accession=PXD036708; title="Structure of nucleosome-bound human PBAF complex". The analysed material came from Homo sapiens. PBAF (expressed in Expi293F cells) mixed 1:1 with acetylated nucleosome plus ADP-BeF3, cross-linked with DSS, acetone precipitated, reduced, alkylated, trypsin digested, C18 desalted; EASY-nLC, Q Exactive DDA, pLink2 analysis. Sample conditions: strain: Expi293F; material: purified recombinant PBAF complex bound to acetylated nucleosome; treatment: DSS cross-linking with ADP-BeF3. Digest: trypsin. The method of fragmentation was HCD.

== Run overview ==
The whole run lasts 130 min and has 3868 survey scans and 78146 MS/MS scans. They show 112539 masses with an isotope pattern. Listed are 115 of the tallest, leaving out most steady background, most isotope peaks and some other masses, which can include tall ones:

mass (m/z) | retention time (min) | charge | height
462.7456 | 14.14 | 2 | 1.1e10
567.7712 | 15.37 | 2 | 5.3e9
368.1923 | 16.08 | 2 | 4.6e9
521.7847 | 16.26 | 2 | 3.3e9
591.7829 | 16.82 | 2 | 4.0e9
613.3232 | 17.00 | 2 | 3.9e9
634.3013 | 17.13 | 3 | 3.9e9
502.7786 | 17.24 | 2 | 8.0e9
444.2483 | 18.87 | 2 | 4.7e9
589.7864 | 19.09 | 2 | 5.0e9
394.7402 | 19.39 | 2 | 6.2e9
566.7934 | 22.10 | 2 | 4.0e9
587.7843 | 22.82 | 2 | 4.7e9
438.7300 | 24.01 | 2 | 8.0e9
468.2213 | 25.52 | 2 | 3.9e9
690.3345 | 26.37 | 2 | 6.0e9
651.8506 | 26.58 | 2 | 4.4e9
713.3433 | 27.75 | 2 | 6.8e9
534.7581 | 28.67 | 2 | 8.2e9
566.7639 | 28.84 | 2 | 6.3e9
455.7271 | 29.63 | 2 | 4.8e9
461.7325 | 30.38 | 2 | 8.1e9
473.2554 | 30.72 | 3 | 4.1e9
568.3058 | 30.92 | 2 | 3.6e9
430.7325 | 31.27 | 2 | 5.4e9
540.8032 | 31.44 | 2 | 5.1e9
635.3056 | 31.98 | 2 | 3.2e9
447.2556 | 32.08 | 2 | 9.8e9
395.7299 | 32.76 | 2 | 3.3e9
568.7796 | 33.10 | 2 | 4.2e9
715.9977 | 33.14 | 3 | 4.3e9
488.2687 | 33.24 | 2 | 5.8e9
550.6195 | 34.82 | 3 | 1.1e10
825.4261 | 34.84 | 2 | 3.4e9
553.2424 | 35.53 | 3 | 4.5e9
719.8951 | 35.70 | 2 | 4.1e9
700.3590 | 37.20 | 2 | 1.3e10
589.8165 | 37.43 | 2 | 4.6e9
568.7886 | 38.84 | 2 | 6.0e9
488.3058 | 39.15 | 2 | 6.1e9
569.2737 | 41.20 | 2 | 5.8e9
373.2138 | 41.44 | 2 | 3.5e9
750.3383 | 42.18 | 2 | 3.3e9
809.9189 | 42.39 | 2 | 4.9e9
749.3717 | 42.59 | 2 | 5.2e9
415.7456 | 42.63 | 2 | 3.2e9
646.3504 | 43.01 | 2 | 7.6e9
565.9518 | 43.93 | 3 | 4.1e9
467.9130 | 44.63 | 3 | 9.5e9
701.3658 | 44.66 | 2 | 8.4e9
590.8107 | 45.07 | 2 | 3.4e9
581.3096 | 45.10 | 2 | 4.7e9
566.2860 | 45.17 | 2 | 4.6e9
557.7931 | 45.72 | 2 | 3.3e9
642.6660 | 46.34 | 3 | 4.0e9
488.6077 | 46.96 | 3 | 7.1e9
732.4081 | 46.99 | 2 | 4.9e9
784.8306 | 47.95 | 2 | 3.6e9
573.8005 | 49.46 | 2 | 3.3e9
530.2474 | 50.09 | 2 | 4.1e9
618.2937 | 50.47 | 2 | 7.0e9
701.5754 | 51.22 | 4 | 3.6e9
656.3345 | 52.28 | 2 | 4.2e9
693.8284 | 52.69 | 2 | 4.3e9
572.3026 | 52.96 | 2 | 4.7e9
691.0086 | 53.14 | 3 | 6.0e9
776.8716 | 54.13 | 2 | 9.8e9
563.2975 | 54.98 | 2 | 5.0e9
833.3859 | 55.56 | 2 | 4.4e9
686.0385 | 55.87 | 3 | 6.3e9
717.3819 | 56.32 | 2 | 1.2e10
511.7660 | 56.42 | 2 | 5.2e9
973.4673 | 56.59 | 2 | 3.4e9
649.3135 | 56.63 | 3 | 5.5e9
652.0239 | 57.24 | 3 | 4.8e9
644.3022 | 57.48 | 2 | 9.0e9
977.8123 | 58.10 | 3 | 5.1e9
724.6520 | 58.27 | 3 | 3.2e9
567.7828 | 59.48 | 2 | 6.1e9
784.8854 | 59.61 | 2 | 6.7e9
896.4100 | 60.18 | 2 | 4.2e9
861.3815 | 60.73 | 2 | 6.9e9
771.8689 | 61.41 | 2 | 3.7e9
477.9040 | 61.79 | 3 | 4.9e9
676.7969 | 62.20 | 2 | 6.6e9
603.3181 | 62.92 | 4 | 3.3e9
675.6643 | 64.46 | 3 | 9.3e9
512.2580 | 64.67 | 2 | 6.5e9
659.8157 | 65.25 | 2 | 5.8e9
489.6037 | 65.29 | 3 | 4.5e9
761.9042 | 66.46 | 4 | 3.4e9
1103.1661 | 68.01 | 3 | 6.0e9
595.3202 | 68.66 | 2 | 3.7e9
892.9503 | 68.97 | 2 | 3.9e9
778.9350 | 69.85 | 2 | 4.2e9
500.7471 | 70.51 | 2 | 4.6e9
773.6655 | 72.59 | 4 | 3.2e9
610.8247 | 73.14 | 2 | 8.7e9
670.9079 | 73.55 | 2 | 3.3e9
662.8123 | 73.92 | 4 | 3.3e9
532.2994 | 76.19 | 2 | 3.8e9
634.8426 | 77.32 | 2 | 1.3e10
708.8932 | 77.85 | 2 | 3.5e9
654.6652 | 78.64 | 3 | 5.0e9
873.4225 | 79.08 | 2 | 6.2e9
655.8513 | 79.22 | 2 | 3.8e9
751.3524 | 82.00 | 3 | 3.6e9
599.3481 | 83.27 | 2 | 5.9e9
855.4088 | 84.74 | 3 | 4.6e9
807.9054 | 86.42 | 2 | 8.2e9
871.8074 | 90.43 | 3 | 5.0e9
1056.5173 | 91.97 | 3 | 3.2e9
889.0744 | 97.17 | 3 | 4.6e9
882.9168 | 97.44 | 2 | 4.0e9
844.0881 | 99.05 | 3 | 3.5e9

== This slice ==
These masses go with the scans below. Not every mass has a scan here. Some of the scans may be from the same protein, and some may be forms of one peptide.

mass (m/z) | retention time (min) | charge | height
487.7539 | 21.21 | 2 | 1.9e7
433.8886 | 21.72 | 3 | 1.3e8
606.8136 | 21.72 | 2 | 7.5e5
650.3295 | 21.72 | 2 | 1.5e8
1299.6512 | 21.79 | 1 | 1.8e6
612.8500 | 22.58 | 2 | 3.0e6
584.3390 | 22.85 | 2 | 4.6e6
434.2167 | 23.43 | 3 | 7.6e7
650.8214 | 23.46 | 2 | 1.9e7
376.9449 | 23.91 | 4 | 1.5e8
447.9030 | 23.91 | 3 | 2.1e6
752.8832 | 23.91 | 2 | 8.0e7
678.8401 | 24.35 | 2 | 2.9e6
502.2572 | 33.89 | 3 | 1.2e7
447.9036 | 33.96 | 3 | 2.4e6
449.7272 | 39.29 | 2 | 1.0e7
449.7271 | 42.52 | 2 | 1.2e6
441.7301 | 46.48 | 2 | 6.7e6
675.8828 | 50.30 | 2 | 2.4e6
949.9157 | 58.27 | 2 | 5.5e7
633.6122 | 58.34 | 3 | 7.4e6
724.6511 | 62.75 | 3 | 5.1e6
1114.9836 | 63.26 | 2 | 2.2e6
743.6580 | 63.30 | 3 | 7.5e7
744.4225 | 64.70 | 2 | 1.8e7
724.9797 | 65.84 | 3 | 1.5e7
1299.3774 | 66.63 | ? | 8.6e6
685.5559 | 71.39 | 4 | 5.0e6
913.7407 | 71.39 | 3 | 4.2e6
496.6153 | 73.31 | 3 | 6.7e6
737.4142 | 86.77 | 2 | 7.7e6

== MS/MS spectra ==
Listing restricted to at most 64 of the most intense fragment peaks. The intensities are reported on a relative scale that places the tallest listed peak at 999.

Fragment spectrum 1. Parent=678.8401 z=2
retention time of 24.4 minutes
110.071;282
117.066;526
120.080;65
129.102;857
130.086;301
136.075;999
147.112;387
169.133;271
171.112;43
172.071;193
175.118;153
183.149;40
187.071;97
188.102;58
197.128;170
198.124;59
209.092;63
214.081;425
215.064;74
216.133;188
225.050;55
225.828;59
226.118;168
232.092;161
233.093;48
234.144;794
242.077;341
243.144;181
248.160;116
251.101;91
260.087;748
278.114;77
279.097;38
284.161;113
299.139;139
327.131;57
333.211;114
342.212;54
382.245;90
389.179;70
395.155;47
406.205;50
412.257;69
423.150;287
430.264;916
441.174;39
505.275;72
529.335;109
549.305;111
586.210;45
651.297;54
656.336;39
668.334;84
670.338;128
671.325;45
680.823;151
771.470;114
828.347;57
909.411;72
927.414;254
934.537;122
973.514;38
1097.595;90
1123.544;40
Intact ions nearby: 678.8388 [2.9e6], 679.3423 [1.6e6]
Possible peptides:
1. (+57.02)-SDYYNKVPVSK (60%)
2. SD(+57.02)YYNKVPVSK (10%)
From: Protein polybromo-1 (PBRM1, Q86U86), if the peptide is right
Labelled peaks (top candidate):
  117.066 a1
  129.102 y1-H2O
  130.086 y1-NH3
  136.075 imm Y
  147.112 y1
  169.133 int. VP-CO
  197.128 int. VP
  216.133 y2-H2O
  232.092 a2
  234.144 y2
  242.077 b2-H2O
  243.144 int. NK
  251.101 int. DY-CO
  260.087 b2
  278.114 int. YN
  279.097 int. DY
  284.161 int. PVS
  299.139 int. YY-CO
  327.131 int. YY
  333.211 y3
  342.212 int. NKV
  395.155 a3
  406.205 int. YNK
  412.257 y4-H2O
  423.150 b3
  430.264 y4
  441.174 int. YYN
  505.275 int. YNKV
  529.335 y5
  549.305 y9^2
  586.210 b4
  670.338 precursor-NH3^2
  771.470 y7
  828.347 b6
  909.411 b7-H2O
  927.414 b7
  934.537 y8
  1097.595 y9
  1123.544 b9

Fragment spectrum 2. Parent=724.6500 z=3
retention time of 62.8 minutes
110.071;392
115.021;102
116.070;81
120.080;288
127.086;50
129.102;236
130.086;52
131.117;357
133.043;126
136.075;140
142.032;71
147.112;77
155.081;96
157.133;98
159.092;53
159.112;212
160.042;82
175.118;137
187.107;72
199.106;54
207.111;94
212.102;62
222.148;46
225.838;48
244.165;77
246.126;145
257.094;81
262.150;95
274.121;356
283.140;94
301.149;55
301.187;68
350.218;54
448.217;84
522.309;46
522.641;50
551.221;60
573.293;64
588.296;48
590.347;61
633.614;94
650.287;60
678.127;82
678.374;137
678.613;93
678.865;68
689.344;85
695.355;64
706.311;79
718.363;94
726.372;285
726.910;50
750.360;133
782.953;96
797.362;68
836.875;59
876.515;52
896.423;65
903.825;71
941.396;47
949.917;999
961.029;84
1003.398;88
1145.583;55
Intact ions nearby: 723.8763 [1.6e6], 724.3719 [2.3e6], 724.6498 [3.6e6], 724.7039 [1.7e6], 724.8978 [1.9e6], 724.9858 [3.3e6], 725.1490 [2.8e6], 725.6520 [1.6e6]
Possible peptides:
1. LC(+57.02)PENFRDEDVFVC(+57.02)ESR (99%)
From: Protein polybromo-1 (PBRM1, Q86U86)
Labelled peaks:
  120.080 imm F
  133.043 imm C(cam)
  175.118 y1
  246.126 a2
  262.150 y2
  274.121 b2
  551.221 y4
  633.614 y15^3
  650.287 y5
  706.311 y11^2
  797.362 y6
  836.875 y13^2
  896.423 y7
  941.396 y15-NH3^2
  949.917 y15^2

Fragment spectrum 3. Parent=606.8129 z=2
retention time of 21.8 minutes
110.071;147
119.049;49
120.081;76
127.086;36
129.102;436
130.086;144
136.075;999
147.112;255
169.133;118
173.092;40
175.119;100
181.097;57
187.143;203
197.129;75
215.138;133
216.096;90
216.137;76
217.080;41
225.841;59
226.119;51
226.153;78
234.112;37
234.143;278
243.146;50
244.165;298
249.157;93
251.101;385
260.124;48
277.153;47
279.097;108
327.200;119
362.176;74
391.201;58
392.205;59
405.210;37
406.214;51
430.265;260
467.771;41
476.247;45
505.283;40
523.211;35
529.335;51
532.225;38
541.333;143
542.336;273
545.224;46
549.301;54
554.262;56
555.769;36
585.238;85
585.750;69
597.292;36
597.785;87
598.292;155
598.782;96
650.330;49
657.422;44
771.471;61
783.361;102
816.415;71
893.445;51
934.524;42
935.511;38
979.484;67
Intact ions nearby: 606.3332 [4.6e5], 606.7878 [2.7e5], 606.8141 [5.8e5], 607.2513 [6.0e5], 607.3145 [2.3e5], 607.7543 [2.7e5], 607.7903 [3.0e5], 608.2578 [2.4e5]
Possible peptides:
1. DYYNKVPVSK (99%)
From: Protein polybromo-1 (PBRM1, Q86U86)
Labelled peaks:
  129.102 y1-H2O
  130.086 y1-NH3
  136.075 imm Y
  147.112 y1
  169.133 int. VP-CO
  197.129 int. VP
  216.137 y2-H2O
  234.143 y2
  243.146 int. NK
  251.101 a2
  279.097 b2
  430.265 y4
  467.771 y8^2
  529.335 y5
  549.301 y9^2
  598.292 precursor-NH3^2
  657.422 y6
  771.471 y7
  783.361 b6
  934.524 y8
  979.484 b8

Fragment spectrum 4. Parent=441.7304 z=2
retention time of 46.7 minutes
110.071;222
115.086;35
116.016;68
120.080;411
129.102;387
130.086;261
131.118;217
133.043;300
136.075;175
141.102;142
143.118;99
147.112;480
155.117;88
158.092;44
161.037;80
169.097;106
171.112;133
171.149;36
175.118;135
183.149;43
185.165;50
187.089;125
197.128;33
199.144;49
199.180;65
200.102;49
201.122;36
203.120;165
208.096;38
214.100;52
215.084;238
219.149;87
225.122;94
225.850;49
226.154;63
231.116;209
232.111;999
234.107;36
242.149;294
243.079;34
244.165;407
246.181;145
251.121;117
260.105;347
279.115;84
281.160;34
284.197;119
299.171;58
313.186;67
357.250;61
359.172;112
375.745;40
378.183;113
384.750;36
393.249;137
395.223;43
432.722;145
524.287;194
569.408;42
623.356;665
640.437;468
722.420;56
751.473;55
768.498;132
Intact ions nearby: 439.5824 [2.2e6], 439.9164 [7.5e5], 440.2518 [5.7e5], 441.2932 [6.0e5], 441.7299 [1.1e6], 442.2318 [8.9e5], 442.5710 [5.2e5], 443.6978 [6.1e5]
Possible peptides:
1. C(+57.02)VVMFVK (99%)
From: Protein polybromo-1 (PBRM1, Q86U86)
Labelled peaks:
  120.080 imm F
  129.102 y1-H2O
  130.086 y1-NH3
  133.043 a1
  147.112 y1
  171.149 int. VV-CO
  199.144 int. VV
  203.120 int. VM-CO
  231.116 int. VM
  232.111 a2
  246.181 y2
  251.121 int. MF-CO
  260.105 b2
  279.115 int. MF
  359.172 b3
  378.183 int. VMF
  393.249 y3
  432.722 precursor-H2O^2
  524.287 y4
  623.356 y5
  722.420 y6

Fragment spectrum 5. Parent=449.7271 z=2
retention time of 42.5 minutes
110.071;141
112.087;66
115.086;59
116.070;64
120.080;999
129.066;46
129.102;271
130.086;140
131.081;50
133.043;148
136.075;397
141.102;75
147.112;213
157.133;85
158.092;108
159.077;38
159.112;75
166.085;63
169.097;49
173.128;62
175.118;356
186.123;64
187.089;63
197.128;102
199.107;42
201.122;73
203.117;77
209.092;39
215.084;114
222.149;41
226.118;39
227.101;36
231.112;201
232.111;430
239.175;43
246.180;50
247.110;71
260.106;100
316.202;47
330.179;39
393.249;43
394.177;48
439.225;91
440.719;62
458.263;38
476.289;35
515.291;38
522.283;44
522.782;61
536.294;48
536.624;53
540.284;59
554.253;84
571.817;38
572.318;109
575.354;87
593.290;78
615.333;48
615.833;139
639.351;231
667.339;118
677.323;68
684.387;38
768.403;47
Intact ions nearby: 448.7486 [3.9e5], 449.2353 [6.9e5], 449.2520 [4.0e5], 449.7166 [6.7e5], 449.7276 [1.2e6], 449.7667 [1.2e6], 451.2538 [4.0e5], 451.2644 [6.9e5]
Against scan 4, the neutral mass is about 15.99 Da heavier. Shared peaks include that scan's b2, y1, y2 and y3. Moved by the same mass: that scan's y4 to 540.284, y5 to 639.351.
Possible peptides:
1. C(+57.02)VVM(+15.99)FVK (99%)
From: Protein polybromo-1 (PBRM1, Q86U86)
Labelled peaks:
  120.080 imm F
  129.102 y1-H2O
  130.086 y1-NH3
  133.043 a1
  147.112 y1
  232.111 a2
  246.180 y2
  260.106 b2
  393.249 y3
  394.177 int. VM(+15.99)F
  440.719 precursor-H2O^2
  476.289 y4-CH4SO
  540.284 y4
  575.354 y5-CH4SO
  639.351 y5

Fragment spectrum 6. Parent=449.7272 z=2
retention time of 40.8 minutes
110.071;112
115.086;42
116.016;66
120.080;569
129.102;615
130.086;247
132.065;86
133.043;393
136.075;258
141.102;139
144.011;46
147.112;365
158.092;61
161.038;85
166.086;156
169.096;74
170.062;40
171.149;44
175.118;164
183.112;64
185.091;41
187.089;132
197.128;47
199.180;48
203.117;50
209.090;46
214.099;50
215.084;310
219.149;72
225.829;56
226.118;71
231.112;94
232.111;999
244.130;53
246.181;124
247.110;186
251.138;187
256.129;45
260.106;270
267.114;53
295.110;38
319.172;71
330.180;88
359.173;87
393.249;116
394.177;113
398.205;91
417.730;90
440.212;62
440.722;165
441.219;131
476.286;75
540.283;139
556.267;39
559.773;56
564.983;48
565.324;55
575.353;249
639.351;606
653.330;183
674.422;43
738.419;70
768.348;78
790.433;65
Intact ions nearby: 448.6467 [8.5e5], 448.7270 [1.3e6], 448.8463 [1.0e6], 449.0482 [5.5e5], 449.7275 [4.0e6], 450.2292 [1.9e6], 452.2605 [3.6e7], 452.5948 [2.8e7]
Same precursor as scan 5, but 2 min earlier. The peaks in common include that scan's b2, y1, y2, y3, y4 and y5.
Possible peptides:
1. C(+57.02)VVM(+15.99)FVK (99%)
From: Protein polybromo-1 (PBRM1, Q86U86)
Labelled peaks:
  120.080 imm F
  129.102 y1-H2O
  130.086 y1-NH3
  133.043 a1
  147.112 y1
  232.111 a2
  246.181 y2
  247.110 int. VM(+15.99)
  260.106 b2
  267.114 int. M(+15.99)F-CO
  295.110 int. M(+15.99)F
  359.173 b3
  393.249 y3
  394.177 int. VM(+15.99)F
  417.730 precursor-CH4SO^2
  440.722 precursor-H2O^2
  441.219 precursor-NH3^2
  476.286 y4-CH4SO
  540.283 y4
  575.353 y5-CH4SO
  639.351 y5
  674.422 y6-CH4SO
  738.419 y6

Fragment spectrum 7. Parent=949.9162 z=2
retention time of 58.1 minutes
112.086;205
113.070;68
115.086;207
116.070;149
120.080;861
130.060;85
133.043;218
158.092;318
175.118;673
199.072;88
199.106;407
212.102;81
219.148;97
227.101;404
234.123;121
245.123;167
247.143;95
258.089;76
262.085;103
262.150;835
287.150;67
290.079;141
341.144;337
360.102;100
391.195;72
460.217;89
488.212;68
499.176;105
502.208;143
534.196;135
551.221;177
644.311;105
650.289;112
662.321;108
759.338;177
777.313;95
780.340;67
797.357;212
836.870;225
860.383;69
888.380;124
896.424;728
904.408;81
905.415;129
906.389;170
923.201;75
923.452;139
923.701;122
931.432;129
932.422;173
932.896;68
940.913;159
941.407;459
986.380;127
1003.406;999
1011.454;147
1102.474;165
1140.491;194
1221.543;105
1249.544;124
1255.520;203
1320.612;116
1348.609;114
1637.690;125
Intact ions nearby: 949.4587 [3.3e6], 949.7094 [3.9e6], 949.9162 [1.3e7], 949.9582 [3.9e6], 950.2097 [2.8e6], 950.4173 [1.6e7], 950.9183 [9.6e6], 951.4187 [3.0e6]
Compared with scan 2, this peptide measures about 273.11 Da lighter. Shared peaks include scan 2's y1, y2, y4, y5, y6, y7 and y13^2.
Possible peptides:
1. PENFRDEDVFVC(+57.02)ESR (99%)
From: Protein polybromo-1 (PBRM1, Q86U86)
Labelled peaks:
  112.086 imm R-NH3
  120.080 imm F
  133.043 imm C(cam)
  158.092 y1-NH3
  175.118 y1
  199.106 a2
  219.148 int. VF-CO
  227.101 b2
  245.123 y2-NH3
  247.143 int. VF
  262.085 int. C(+57.02)E-CO
  262.150 y2
  290.079 int. C(+57.02)E
  341.144 b3
  360.102 int. DED
  391.195 y3
  460.217 a4
  488.212 b4
  502.208 b8^2
  534.196 y4-NH3
  551.221 y4
  644.311 b5
  650.289 y5
  759.338 b6
  797.357 y6
  836.870 y13^2
  860.383 a7
  888.380 b7
  896.424 y7
  940.913 precursor-H2O^2
  941.407 precursor-NH3^2
  986.380 b8-NH3
  1003.406 b8
  1011.454 y8
  1102.474 b9
  1140.491 y9
  1221.543 a10
  1249.544 b10
  1255.520 y10
  1320.612 a11
  1348.609 b11
  1637.690 b13

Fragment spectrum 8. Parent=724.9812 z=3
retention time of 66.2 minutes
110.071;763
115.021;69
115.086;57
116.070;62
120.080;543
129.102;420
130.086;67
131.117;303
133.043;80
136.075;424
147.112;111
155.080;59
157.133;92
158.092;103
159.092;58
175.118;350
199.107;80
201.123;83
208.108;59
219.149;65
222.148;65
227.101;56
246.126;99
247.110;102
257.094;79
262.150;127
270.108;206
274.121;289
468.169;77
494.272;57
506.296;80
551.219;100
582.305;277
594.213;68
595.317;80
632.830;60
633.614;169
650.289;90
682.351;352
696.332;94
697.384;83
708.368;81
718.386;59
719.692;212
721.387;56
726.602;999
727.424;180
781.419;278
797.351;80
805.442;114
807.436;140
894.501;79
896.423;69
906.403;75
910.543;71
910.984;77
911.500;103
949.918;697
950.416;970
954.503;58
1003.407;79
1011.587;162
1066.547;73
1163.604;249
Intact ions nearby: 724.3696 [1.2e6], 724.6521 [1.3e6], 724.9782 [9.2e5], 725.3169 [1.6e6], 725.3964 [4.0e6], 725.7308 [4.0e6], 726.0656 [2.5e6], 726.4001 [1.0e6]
Possible peptides:
1. LC(+57.02)PENFRDEDVFVC(+57.02)ESR selected as M+1 (65%)
2. LC(+57.02)PEN(+0.98)FRDEDVFVC(+57.02)ESR (15%)
From: Protein polybromo-1 (PBRM1, Q86U86), if the peptide is right
Labelled peaks (top candidate):
  120.080 imm F
  133.043 imm C(cam)
  158.092 y1-NH3
  175.118 y1
  246.126 a2
  262.150 y2
  274.121 b2
  551.219 y4
  633.614 y15^3
  650.289 y5
  797.351 y6
  896.423 y7
  949.918 y15^2
  950.416 y15^2 13C

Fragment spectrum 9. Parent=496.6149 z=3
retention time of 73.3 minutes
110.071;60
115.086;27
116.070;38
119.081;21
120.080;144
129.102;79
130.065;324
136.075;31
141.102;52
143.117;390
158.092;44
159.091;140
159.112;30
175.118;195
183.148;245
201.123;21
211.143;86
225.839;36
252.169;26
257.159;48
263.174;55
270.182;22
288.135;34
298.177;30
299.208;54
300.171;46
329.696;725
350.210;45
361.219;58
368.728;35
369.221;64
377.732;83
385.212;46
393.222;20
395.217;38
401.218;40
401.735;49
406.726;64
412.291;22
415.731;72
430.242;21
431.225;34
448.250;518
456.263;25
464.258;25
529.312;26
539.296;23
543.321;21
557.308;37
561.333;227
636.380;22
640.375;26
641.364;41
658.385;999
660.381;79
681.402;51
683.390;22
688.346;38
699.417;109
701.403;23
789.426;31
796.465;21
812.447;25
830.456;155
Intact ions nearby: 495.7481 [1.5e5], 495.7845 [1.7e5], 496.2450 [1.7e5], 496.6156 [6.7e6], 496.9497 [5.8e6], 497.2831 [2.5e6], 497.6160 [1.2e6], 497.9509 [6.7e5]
Possible peptides:
1. IK(+57.02)LWTMPISSVR (35%)
2. (+57.02)-IKLWTMPISSVR (35%)
From: Protein polybromo-1 (PBRM1, Q86U86), if the peptide is right
Labelled peaks (top candidate):
  141.102 b2-H2O^2
  158.092 y1-NH3
  159.091 imm W
  175.118 y1
  183.148 int. PI-CO
  201.123 int. IS
  211.143 int. PI
  257.159 y2-NH3
  288.135 int. WT
  298.177 int. PIS
  299.208 b2
  300.171 int. LW
  329.696 y6^2
  350.210 b5^2
  361.219 y3
  395.217 y7^2
  401.218 int. LWT
  406.726 b6-H2O^2
  412.291 b3
  415.731 b6^2
  430.242 y4-H2O
  431.225 y4-NH3
  448.250 y4
  464.258 b7^2
  543.321 y5-H2O
  561.333 y5
  640.375 y6-H2O
  641.364 y6-NH3
  658.385 y6
  681.402 b5-H2O
  699.417 b5
  789.426 y7
  812.447 b6-H2O
  830.456 b6

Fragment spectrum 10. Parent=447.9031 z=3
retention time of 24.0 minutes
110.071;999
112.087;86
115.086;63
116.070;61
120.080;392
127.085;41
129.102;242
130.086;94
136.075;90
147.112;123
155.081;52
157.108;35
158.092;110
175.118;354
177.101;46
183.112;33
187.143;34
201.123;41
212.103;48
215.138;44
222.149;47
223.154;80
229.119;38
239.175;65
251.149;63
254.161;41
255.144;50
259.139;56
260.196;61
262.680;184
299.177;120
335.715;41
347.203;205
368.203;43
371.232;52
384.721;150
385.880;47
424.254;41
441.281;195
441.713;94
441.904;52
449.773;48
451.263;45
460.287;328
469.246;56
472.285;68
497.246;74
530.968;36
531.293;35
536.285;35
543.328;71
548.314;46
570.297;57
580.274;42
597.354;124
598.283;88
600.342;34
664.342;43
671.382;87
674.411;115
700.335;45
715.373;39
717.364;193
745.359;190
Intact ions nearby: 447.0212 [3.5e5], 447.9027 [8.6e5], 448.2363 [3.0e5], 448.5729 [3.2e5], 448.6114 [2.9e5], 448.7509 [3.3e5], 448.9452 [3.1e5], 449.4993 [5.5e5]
Possible peptides:
1. RPNETFHLATR (99%)
From: Protein polybromo-1 (PBRM1, Q86U86)
Labelled peaks:
  110.071 imm H
  112.087 imm R-NH3
  120.080 imm F
  157.108 y1-H2O
  158.092 y1-NH3
  175.118 y1
  212.103 int. PN
  223.154 int. HL-CO
  251.149 int. HL
  254.161 b2
  259.139 y2-NH3
  299.177 y5^2
  347.203 y3
  368.203 b3
  441.713 b7^2
  441.904 precursor-H2O^3
  460.287 y4
  497.246 b4
  717.364 a6
  745.359 b6

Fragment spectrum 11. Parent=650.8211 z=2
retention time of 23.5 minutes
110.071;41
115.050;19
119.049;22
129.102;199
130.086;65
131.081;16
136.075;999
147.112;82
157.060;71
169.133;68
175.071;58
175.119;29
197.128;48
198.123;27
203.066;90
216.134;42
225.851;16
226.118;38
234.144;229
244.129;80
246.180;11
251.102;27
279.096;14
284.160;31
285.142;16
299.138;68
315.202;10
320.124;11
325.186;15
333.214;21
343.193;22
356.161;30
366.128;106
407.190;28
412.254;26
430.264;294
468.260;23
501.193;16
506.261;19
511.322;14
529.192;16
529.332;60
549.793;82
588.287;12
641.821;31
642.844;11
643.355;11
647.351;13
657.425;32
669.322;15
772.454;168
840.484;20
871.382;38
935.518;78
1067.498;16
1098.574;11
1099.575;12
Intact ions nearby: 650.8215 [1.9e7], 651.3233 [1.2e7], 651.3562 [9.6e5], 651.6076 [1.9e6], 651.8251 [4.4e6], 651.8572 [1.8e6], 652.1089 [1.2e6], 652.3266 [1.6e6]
Relative to scan 3, the neutral mass is about 88.02 Da heavier. Shared peaks include that scan's y1, y2, y4, y5 and y6. Moved by the same mass: scan 3's b6 to 871.382 (b7 here), b8 to 1067.498 (b9 here).
Possible peptides:
1. SDYYN(+0.98)KVPVSK (99%)
From: Protein polybromo-1 (PBRM1, Q86U86)
Labelled peaks:
  129.102 y1-H2O
  130.086 y1-NH3
  136.075 imm Y
  147.112 y1
  169.133 int. VP-CO
  175.071 a2
  197.128 int. VP
  203.066 b2
  216.134 y2-H2O
  234.144 y2
  244.129 int. N(+0.98)K
  251.102 int. DY-CO
  279.096 int. DY
  284.160 int. PVS
  315.202 y3-H2O
  333.214 y3
  366.128 b3
  407.190 int. YN(+0.98)K
  412.254 y4-H2O
  430.264 y4
  468.260 y8^2
  501.193 a4
  506.261 int. YN(+0.98)KV
  511.322 y5-H2O
  529.192 b4
  529.332 y5
  549.793 y9^2
  641.821 precursor-H2O^2
  657.425 y6
  772.454 y7
  871.382 b7
  935.518 y8
  1067.498 b9
  1098.574 y9
  1099.575 y9 13C

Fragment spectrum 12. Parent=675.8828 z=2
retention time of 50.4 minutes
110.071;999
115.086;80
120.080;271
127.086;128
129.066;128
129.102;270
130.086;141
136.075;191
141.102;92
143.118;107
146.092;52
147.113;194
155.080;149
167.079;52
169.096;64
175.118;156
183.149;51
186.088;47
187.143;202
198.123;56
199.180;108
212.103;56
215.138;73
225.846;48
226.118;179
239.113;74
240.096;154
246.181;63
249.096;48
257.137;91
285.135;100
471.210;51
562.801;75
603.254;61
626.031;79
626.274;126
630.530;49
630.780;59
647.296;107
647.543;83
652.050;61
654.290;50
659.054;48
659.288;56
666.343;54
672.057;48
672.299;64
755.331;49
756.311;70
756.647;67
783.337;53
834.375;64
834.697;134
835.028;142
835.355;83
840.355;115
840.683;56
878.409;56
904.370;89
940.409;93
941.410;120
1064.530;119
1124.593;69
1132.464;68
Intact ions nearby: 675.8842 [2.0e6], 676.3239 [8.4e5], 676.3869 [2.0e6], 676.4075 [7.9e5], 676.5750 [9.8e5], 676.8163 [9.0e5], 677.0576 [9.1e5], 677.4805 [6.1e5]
Possible peptides:
1. ILGK(+57.02)C(+57.02)VVMFVK (30%)
2. ILGKC(+57.02)VVM(+57.02)FVK (10%)
From: Protein polybromo-1 (PBRM1, Q86U86), if the peptide is right
Labelled peaks (top candidate):
  120.080 imm F
  129.102 y1-H2O
  130.086 y1-NH3
  147.113 y1
  199.180 a2
  246.181 y2
  562.801 y9^2
  1124.593 y9

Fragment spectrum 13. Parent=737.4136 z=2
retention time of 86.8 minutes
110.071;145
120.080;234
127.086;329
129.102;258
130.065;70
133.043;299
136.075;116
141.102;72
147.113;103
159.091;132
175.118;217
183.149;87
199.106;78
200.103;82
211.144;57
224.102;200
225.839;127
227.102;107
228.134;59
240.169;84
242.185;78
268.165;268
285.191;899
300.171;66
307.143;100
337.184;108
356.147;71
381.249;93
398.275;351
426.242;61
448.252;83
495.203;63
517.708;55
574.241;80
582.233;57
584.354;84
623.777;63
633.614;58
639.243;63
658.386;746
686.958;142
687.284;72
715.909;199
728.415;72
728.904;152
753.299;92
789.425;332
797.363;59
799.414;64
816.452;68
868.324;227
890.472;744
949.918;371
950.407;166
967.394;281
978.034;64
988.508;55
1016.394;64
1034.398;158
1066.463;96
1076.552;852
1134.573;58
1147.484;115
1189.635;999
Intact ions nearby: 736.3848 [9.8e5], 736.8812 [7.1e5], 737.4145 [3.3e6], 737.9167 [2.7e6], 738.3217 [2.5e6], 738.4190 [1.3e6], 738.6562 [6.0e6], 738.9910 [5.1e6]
Possible peptides:
1. (+43.01)-IKLWTMPISSVR (70%)
2. IK(+43.01)LWTMPISSVR (20%)
From: Protein polybromo-1 (PBRM1, Q86U86)
Labelled peaks (top candidate):
  129.102 a1
  159.091 imm W
  175.118 y1
  183.149 int. PI-CO
  211.144 int. PI
  242.185 int. KL
  268.165 b2-NH3
  285.191 b2
  300.171 int. LW
  381.249 b3-NH3
  398.275 b3
  448.252 y4
  584.354 b4
  658.386 y6
  728.415 precursor-H2O^2
  728.904 precursor-NH3^2
  789.425 y7
  799.414 b6-NH3
  890.472 y8
  1076.552 y9
  1189.635 y10

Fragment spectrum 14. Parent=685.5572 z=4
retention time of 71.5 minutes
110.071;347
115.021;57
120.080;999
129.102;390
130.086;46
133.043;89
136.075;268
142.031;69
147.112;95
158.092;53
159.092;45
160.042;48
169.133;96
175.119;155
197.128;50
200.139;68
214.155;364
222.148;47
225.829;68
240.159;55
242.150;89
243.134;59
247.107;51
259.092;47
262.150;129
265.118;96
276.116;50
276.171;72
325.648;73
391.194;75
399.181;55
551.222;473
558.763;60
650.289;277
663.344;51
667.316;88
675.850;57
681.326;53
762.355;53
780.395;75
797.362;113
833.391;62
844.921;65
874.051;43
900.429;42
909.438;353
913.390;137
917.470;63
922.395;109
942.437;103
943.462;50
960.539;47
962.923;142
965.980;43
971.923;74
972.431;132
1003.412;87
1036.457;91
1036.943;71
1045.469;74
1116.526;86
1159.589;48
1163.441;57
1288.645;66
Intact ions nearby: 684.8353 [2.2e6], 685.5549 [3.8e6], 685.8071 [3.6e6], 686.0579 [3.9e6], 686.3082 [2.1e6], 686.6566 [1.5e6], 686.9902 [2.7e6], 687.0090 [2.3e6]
Against scan 2, this peptide measures about 567.27 Da heavier. The peaks in common include scan 2's y1, y2, y4, y5 and y6.
Possible peptides:
1. EYFKLC(+57.02)PENFRDEDVFVC(+57.02)ESR (90%)
From: Protein polybromo-1 (PBRM1, Q86U86)
Labelled peaks:
  120.080 imm F
  133.043 imm C(cam)
  136.075 imm Y
  158.092 y1-NH3
  175.119 y1
  262.150 y2
  265.118 a2
  276.116 y4^2
  276.171 int. FK
  325.648 y5^2
  391.194 y3
  399.181 y6^2
  551.222 y4
  650.289 y5
  663.344 b5-H2O
  797.362 y6
  913.390 b14-H2O^2
  922.395 b14^2
  962.923 b15-H2O^2
  971.923 b15^2
  972.431 b15^2 13C
  1036.457 b16-H2O^2
  1036.943 b16-NH3^2
  1045.469 b16^2

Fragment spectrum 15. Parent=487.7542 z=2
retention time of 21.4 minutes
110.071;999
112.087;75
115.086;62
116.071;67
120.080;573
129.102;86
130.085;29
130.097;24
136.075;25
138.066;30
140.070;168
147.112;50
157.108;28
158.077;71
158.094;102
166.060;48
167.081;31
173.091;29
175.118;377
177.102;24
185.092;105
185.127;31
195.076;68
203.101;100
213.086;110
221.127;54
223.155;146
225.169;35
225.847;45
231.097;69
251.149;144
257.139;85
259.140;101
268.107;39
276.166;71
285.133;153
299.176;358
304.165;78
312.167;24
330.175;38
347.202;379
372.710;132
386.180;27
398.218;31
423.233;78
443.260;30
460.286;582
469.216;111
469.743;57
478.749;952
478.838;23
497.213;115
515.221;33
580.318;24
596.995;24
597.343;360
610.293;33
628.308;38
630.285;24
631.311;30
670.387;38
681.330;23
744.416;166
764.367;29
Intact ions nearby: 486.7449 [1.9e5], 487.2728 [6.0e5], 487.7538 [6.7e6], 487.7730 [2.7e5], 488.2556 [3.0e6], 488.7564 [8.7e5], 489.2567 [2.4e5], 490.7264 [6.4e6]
Compared with scan 10, the neutral mass is about 367.19 Da lighter. Shared peaks include scan 10's y1, y3, y4 and y5^2.
Possible peptides:
1. ETFHLATR (99%)
From: Protein polybromo-1 (PBRM1, Q86U86)
Labelled peaks:
  110.071 imm H
  112.087 imm R-NH3
  120.080 imm F
  157.108 y1-H2O
  158.094 y1-NH3
  173.091 int. AT
  175.118 y1
  185.127 int. LA
  203.101 a2
  213.086 b2-H2O
  223.155 int. HL-CO
  231.097 b2
  251.149 int. HL
  257.139 int. FH-CO
  259.140 y2-NH3
  276.166 y2
  285.133 int. FH
  299.176 y5^2
  330.175 y3-NH3
  347.202 y3
  372.710 y6^2
  386.180 int. TFH
  398.218 int. FHL
  423.233 y7^2
  443.260 y4-NH3
  460.286 y4
  478.749 precursor-H2O^2
  497.213 b4-H2O
  515.221 b4
  580.318 y5-NH3
  597.343 y5
  610.293 b5-H2O
  628.308 b5
  681.330 b6-H2O
  744.416 y6

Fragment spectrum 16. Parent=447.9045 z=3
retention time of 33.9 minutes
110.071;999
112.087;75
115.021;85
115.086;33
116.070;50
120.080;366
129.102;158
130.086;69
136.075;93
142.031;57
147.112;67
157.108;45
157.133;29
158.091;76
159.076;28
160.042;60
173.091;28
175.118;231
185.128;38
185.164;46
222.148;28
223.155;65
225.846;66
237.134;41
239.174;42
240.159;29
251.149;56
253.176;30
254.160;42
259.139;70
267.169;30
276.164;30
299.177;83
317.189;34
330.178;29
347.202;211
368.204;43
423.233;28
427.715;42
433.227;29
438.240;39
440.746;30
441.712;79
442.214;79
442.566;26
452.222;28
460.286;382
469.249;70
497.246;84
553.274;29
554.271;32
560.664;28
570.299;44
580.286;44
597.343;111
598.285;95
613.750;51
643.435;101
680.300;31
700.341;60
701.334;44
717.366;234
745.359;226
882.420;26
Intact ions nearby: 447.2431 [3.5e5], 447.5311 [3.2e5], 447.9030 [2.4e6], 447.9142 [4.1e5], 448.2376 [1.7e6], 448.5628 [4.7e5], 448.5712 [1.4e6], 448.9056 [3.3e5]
The same precursor as scan 10, but 10 min later. Recurring here: scan 10's b3, b4, b6, b7^2, y1, y3, y4 and y5^2.
Possible peptides:
1. RPNETFHLATR (99%)
From: Protein polybromo-1 (PBRM1, Q86U86)
Labelled peaks:
  110.071 imm H
  112.087 imm R-NH3
  120.080 imm F
  157.108 y1-H2O
  157.133 int. LA-CO
  158.091 y1-NH3
  173.091 int. AT
  175.118 y1
  185.128 int. LA
  223.155 int. HL-CO
  237.134 b2-NH3
  251.149 int. HL
  254.160 b2
  259.139 y2-NH3
  276.164 y2
  299.177 y5^2
  330.178 y3-NH3
  347.202 y3
  368.204 b3
  423.233 y7^2
  441.712 b7^2
  442.214 b7^2 13C
  460.286 y4
  469.249 a4
  497.246 b4
  570.299 a5
  580.286 b5-H2O
  597.343 y5
  598.285 b5
  717.366 a6
  745.359 b6
  882.420 b7

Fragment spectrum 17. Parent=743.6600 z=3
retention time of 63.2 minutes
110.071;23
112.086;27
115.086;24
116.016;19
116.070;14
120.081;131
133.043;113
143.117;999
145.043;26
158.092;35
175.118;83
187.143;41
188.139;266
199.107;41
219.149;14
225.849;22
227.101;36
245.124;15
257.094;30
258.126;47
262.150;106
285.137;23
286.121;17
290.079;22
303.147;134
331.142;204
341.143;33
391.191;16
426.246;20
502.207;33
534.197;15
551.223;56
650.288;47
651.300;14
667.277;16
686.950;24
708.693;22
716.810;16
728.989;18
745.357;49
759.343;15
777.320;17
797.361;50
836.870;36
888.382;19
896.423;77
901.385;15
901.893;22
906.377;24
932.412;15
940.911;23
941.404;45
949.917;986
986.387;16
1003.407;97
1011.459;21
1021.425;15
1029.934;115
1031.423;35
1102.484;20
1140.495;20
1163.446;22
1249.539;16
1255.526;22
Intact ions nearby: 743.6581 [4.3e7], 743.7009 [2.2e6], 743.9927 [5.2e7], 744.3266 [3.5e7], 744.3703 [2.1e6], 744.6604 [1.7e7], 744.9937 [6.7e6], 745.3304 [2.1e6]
Relative to scan 2, the neutral mass is about 57.03 Da heavier. Shared peaks include that scan's y1, y2, y4, y5, y6, y7, y13^2 and y15^2. Moved by the same mass: scan 2's b2 to 331.142.
Possible peptides:
1. (+57.02)-LC(+57.02)PENFRDEDVFVC(+57.02)ESR (90%)
From: Protein polybromo-1 (PBRM1, Q86U86)
Labelled peaks:
  112.086 imm R-NH3
  120.081 imm F
  133.043 imm C(cam)
  143.117 a1
  158.092 y1-NH3
  175.118 y1
  199.107 int. PE-CO
  227.101 int. PE
  245.124 y2-NH3
  262.150 y2
  290.079 int. C(+57.02)E
  303.147 a2
  331.142 b2
  341.143 int. PEN
  391.191 y3
  534.197 y4-NH3
  551.223 y4
  650.288 y5
  667.277 b10^2
  716.810 b11^2
  759.343 int. PENFRD
  797.361 y6
  836.870 y13^2
  896.423 y7
  901.385 y14^2
  901.893 y14^2 13C
  940.911 y15-H2O^2
  941.404 y15-NH3^2
  949.917 y15^2
  1011.459 y8
  1021.425 y16-NH3^2
  1029.934 y16^2
  1140.495 y9
  1255.526 y10

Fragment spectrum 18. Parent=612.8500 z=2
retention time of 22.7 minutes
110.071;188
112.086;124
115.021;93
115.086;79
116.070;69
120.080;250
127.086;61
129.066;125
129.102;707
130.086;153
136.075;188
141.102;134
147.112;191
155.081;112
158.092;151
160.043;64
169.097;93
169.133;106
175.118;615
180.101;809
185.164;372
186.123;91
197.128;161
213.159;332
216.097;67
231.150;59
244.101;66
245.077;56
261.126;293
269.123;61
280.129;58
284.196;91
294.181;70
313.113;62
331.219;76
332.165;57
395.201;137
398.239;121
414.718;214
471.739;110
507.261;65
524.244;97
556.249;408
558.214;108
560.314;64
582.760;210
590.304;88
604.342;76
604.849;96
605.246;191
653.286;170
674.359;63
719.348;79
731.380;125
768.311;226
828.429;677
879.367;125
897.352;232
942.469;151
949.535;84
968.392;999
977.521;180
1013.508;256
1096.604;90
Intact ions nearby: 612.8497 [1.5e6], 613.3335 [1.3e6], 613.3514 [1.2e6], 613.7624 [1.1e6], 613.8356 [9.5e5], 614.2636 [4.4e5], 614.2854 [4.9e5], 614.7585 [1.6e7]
Possible peptides:
1. KFLEK(+57.02)EVFK (25%)
2. KFLE(+57.02)KEVFK (5%)
3. KFLEKE(+57.02)VFK (5%)
From: Protein polybromo-1 (PBRM1, Q86U86), if the peptide is right
Labelled peaks (top candidate):
  120.080 imm F
  129.102 y1-H2O
  130.086 y1-NH3
  147.112 y1
  294.181 y2
  604.342 precursor-NH3^2
  604.849 precursor-NH3^2 13C
  949.535 y7
  1096.604 y8

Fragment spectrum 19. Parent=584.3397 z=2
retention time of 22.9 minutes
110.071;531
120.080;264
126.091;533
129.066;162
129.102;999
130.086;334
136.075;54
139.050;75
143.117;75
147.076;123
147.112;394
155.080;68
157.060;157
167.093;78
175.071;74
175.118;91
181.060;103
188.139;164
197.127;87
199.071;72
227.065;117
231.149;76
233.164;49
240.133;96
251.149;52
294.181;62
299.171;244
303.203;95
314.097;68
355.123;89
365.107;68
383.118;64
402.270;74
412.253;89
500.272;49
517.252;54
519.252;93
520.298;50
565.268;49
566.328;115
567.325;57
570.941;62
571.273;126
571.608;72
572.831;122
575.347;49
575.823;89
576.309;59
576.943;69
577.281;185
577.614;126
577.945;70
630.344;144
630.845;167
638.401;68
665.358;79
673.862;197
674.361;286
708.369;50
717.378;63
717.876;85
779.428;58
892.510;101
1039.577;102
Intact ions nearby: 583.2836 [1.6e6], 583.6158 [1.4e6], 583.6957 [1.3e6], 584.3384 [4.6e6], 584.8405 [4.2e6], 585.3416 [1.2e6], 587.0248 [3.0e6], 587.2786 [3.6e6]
Possible peptides:
1. KFLEKEVFK (99%)
From: Protein polybromo-1 (PBRM1, Q86U86)
Labelled peaks:
  120.080 imm F
  129.102 y1-H2O
  130.086 y1-NH3
  147.112 y1
  294.181 y2
  520.298 y8^2
  575.823 precursor-NH3^2
  779.428 y6
  892.510 y7
  1039.577 y8

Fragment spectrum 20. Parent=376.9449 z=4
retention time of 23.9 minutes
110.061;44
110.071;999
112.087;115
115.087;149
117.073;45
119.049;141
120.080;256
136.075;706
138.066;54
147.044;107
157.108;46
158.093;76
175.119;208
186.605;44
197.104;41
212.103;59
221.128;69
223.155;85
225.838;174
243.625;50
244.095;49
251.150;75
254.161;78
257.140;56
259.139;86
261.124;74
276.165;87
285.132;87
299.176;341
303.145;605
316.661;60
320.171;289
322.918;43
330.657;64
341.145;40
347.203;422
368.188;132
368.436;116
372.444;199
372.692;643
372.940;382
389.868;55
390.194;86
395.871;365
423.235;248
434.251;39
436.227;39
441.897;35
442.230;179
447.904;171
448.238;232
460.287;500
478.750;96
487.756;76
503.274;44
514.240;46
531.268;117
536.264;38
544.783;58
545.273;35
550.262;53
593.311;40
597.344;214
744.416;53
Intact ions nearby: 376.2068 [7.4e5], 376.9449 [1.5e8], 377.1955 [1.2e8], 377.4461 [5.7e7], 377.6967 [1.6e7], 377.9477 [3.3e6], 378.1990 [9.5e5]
Against scan 16, the neutral mass is about 163.06 Da heavier. The peaks in common include scan 16's y1, y2, y3, y4, y5, y5^2 and y7^2. Moved by the same mass: that scan's b3 to 531.268 (b4 here).
Possible peptides:
1. YRPNETFHLATR (99%)
From: Protein polybromo-1 (PBRM1, Q86U86)
Labelled peaks:
  110.071 imm H
  112.087 imm R-NH3
  120.080 imm F
  136.075 imm Y
  157.108 y1-H2O
  158.093 y1-NH3
  175.119 y1
  212.103 int. PN
  223.155 int. HL-CO
  251.150 int. HL
  254.161 int. RP
  257.140 int. FH-CO
  259.139 y2-NH3
  276.165 y2
  285.132 int. FH
  299.176 y5^2
  303.145 b2-NH3
  320.171 b2
  330.657 b5^2
  341.145 int. PNE
  347.203 y3
  372.444 precursor-H2O^4
  372.692 precursor-NH3^4
  372.940 precursor-NH3^4 13C
  395.871 y10^3
  423.235 y7^2
  447.904 y11^3
  448.238 y11^3 13C
  460.287 y4
  478.750 y8-H2O^2
  487.756 y8^2
  503.274 a4
  514.240 b4-NH3
  531.268 b4
  536.264 y9-NH3^2
  544.783 y9^2
  597.344 y5
  744.416 y6

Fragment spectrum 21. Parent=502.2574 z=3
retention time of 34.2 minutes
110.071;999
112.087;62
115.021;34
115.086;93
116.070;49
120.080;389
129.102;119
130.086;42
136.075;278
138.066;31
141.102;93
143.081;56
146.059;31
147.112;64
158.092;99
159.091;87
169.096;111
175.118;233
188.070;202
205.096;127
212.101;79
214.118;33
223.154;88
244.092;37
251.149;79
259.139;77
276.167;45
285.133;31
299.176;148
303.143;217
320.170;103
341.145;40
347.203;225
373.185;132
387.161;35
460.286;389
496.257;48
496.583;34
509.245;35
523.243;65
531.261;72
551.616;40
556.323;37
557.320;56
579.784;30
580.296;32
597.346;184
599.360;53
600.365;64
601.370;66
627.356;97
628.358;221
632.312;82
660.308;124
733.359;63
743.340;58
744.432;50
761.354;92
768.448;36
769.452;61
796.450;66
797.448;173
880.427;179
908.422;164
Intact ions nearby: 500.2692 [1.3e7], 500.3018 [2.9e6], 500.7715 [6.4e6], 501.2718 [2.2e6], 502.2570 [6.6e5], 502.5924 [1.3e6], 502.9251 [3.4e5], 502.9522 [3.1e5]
Same neutral mass as scan 20, at another charge, but 10 min later. The peaks in common include scan 20's b2, b4, y1, y2, y3, y4, y5 and y5^2.
Possible peptides:
1. YRPNETFHLATR (99%)
From: Protein polybromo-1 (PBRM1, Q86U86)
Labelled peaks:
  110.071 imm H
  112.087 imm R-NH3
  120.080 imm F
  136.075 imm Y
  158.092 y1-NH3
  175.118 y1
  212.101 int. PN
  223.154 int. HL-CO
  244.092 int. NE
  251.149 int. HL
  259.139 y2-NH3
  276.167 y2
  285.133 int. FH
  299.176 y5^2
  303.143 b2-NH3
  320.170 b2
  341.145 int. PNE
  347.203 y3
  460.286 y4
  496.257 precursor-H2O^3
  496.583 precursor-NH3^3
  523.243 b8^2
  531.261 b4
  579.784 b9^2
  597.346 y5
  632.312 a5
  660.308 b5
  733.359 a6
  743.340 b6-H2O
  761.354 b6
  880.427 a7
  908.422 b7

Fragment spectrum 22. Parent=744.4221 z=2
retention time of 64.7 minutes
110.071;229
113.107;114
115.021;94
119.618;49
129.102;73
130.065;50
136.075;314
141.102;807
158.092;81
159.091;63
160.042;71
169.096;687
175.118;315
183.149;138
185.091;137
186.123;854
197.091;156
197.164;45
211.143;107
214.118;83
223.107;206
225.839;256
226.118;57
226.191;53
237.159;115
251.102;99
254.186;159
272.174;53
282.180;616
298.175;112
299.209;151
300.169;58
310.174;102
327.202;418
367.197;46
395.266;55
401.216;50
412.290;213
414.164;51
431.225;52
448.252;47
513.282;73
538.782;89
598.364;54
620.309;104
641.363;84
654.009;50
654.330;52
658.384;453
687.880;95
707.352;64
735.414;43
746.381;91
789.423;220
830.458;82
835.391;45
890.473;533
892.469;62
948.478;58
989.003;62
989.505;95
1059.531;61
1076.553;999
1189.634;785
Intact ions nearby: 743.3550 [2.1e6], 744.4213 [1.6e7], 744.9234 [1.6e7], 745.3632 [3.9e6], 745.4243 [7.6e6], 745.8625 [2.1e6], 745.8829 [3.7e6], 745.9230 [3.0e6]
Possible peptides:
1. IK(+57.02)LWTMPISSVR (70%)
2. (+57.02)-IKLWTMPISSVR (5%)
From: Protein polybromo-1 (PBRM1, Q86U86), if the peptide is right
Labelled peaks (top candidate):
  158.092 y1-NH3
  159.091 imm W
  175.118 y1
  183.149 int. PI-CO
  211.143 int. PI
  272.174 int. LW-CO
  282.180 b2-NH3
  298.175 int. PIS
  299.209 b2
  300.169 int. LW
  395.266 b3-NH3
  401.216 int. LWT
  412.290 b3
  431.225 y4-NH3
  448.252 y4
  538.782 y9^2
  598.364 b4
  641.363 y6-NH3
  658.384 y6
  687.880 y11^2
  735.414 precursor-H2O^2
  789.423 y7
  830.458 b6
  890.473 y8
  1059.531 y9-NH3
  1076.553 y9
  1189.634 y10

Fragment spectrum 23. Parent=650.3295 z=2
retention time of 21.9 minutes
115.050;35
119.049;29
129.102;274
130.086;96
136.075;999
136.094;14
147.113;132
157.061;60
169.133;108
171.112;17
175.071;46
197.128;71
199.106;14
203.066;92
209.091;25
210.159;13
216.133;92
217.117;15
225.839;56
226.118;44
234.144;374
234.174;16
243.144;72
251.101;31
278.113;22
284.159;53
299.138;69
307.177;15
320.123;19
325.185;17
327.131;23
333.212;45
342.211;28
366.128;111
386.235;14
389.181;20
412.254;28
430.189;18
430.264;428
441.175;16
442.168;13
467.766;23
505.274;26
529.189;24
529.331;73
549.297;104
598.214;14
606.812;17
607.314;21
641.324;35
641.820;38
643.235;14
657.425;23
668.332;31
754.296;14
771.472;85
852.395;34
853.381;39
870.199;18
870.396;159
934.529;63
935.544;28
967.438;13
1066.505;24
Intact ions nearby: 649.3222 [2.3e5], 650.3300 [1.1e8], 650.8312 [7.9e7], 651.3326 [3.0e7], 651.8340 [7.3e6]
Against scan 11, this peptide measures about 0.98 Da lighter. The peaks in common include scan 11's b3, b4, y1, y2, y3, y4, y5 and y6. Moved by the same mass, divided by the ion's charge: that scan's b7 to 870.396, b9 to 1066.505, y7 to 771.472, y8 to 934.529, y8^2 to 467.766.
Possible peptides:
1. SDYYNKVPVSK (99%)
From: Protein polybromo-1 (PBRM1, Q86U86)
Labelled peaks:
  129.102 y1-H2O
  130.086 y1-NH3
  136.075 imm Y
  147.113 y1
  169.133 int. VP-CO
  175.071 a2
  197.128 int. VP
  203.066 b2
  216.133 y2-H2O
  217.117 y2-NH3
  234.144 y2
  243.144 int. NK
  278.113 int. YN
  284.159 int. PVS
  299.138 int. YY-CO
  327.131 int. YY
  333.212 y3
  342.211 int. NKV
  366.128 b3
  386.235 y7^2
  412.254 y4-H2O
  430.264 y4
  441.175 int. YYN
  467.766 y8^2
  505.274 int. YNKV
  529.189 b4
  529.331 y5
  549.297 y9^2
  606.812 y10^2
  607.314 y10^2 13C
  641.324 precursor-H2O^2
  641.820 precursor-NH3^2
  643.235 b5
  657.425 y6
  754.296 b6-NH3
  771.472 y7
  852.395 b7-H2O
  853.381 b7-NH3
  870.396 b7
  934.529 y8
  967.438 b8
  1066.505 b9

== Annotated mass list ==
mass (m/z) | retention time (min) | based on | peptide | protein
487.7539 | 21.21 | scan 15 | ETFHLATR | PBRM1
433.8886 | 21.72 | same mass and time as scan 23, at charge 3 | SDYYNKVPVSK | PBRM1
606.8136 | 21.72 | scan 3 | DYYNKVPVSK | PBRM1
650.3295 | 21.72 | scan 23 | SDYYNKVPVSK | PBRM1
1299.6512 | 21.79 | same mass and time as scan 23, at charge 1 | SDYYNKVPVSK | PBRM1
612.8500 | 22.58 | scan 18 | KFLEK(+57.02)EVFK (only a guess) | PBRM1, if the peptide is right
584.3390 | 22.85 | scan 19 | KFLEKEVFK | PBRM1
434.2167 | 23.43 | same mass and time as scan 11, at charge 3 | SDYYN(+0.98)KVPVSK | PBRM1
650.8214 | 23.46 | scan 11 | SDYYN(+0.98)KVPVSK | PBRM1
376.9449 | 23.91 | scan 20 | YRPNETFHLATR | PBRM1
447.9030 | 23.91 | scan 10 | RPNETFHLATR | PBRM1
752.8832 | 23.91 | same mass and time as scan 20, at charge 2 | YRPNETFHLATR | PBRM1
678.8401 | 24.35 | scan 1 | (+57.02)-SDYYNKVPVSK (uncertain) | PBRM1, if the peptide is right
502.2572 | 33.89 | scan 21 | YRPNETFHLATR | PBRM1
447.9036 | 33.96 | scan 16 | RPNETFHLATR | PBRM1
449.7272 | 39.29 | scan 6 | C(+57.02)VVM(+15.99)FVK | PBRM1
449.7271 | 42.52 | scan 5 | C(+57.02)VVM(+15.99)FVK | PBRM1
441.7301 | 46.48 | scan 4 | C(+57.02)VVMFVK | PBRM1
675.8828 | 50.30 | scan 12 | ILGK(+57.02)C(+57.02)VVMFVK (only a guess) | PBRM1, if the peptide is right
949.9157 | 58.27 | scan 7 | PENFRDEDVFVC(+57.02)ESR | PBRM1
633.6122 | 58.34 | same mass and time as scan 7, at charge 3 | PENFRDEDVFVC(+57.02)ESR | PBRM1
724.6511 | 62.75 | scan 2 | LC(+57.02)PENFRDEDVFVC(+57.02)ESR | PBRM1
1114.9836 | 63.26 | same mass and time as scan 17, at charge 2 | (+57.02)-LC(+57.02)PENFRDEDVFVC(+57.02)ESR | PBRM1
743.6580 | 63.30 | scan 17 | (+57.02)-LC(+57.02)PENFRDEDVFVC(+57.02)ESR | PBRM1
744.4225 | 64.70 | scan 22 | IK(+57.02)LWTMPISSVR (uncertain) | PBRM1, if the peptide is right
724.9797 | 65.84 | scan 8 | LC(+57.02)PENFRDEDVFVC(+57.02)ESR selected as M+1 (uncertain) | PBRM1, if the peptide is right
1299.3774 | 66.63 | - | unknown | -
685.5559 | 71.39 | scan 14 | EYFKLC(+57.02)PENFRDEDVFVC(+57.02)ESR | PBRM1
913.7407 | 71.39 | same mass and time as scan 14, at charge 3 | EYFKLC(+57.02)PENFRDEDVFVC(+57.02)ESR | PBRM1
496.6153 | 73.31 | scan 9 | IK(+57.02)LWTMPISSVR (only a guess) | PBRM1, if the peptide is right
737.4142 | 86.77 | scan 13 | (+43.01)-IKLWTMPISSVR (site uncertain) | PBRM1

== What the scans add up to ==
- Scans 2, 3, 4, 5, 6, 7, 10, 11, 13, 14, 15, 16, 17, 19, 20, 21 and 23: 11 peptides of Protein polybromo-1 (PBRM1, Q86U86). These scans cover residues 999-1030, 1035-1062 and 1073-1084 of its 1689 residues. Scans 1, 8, 9, 12, 18 and 22 may belong here too.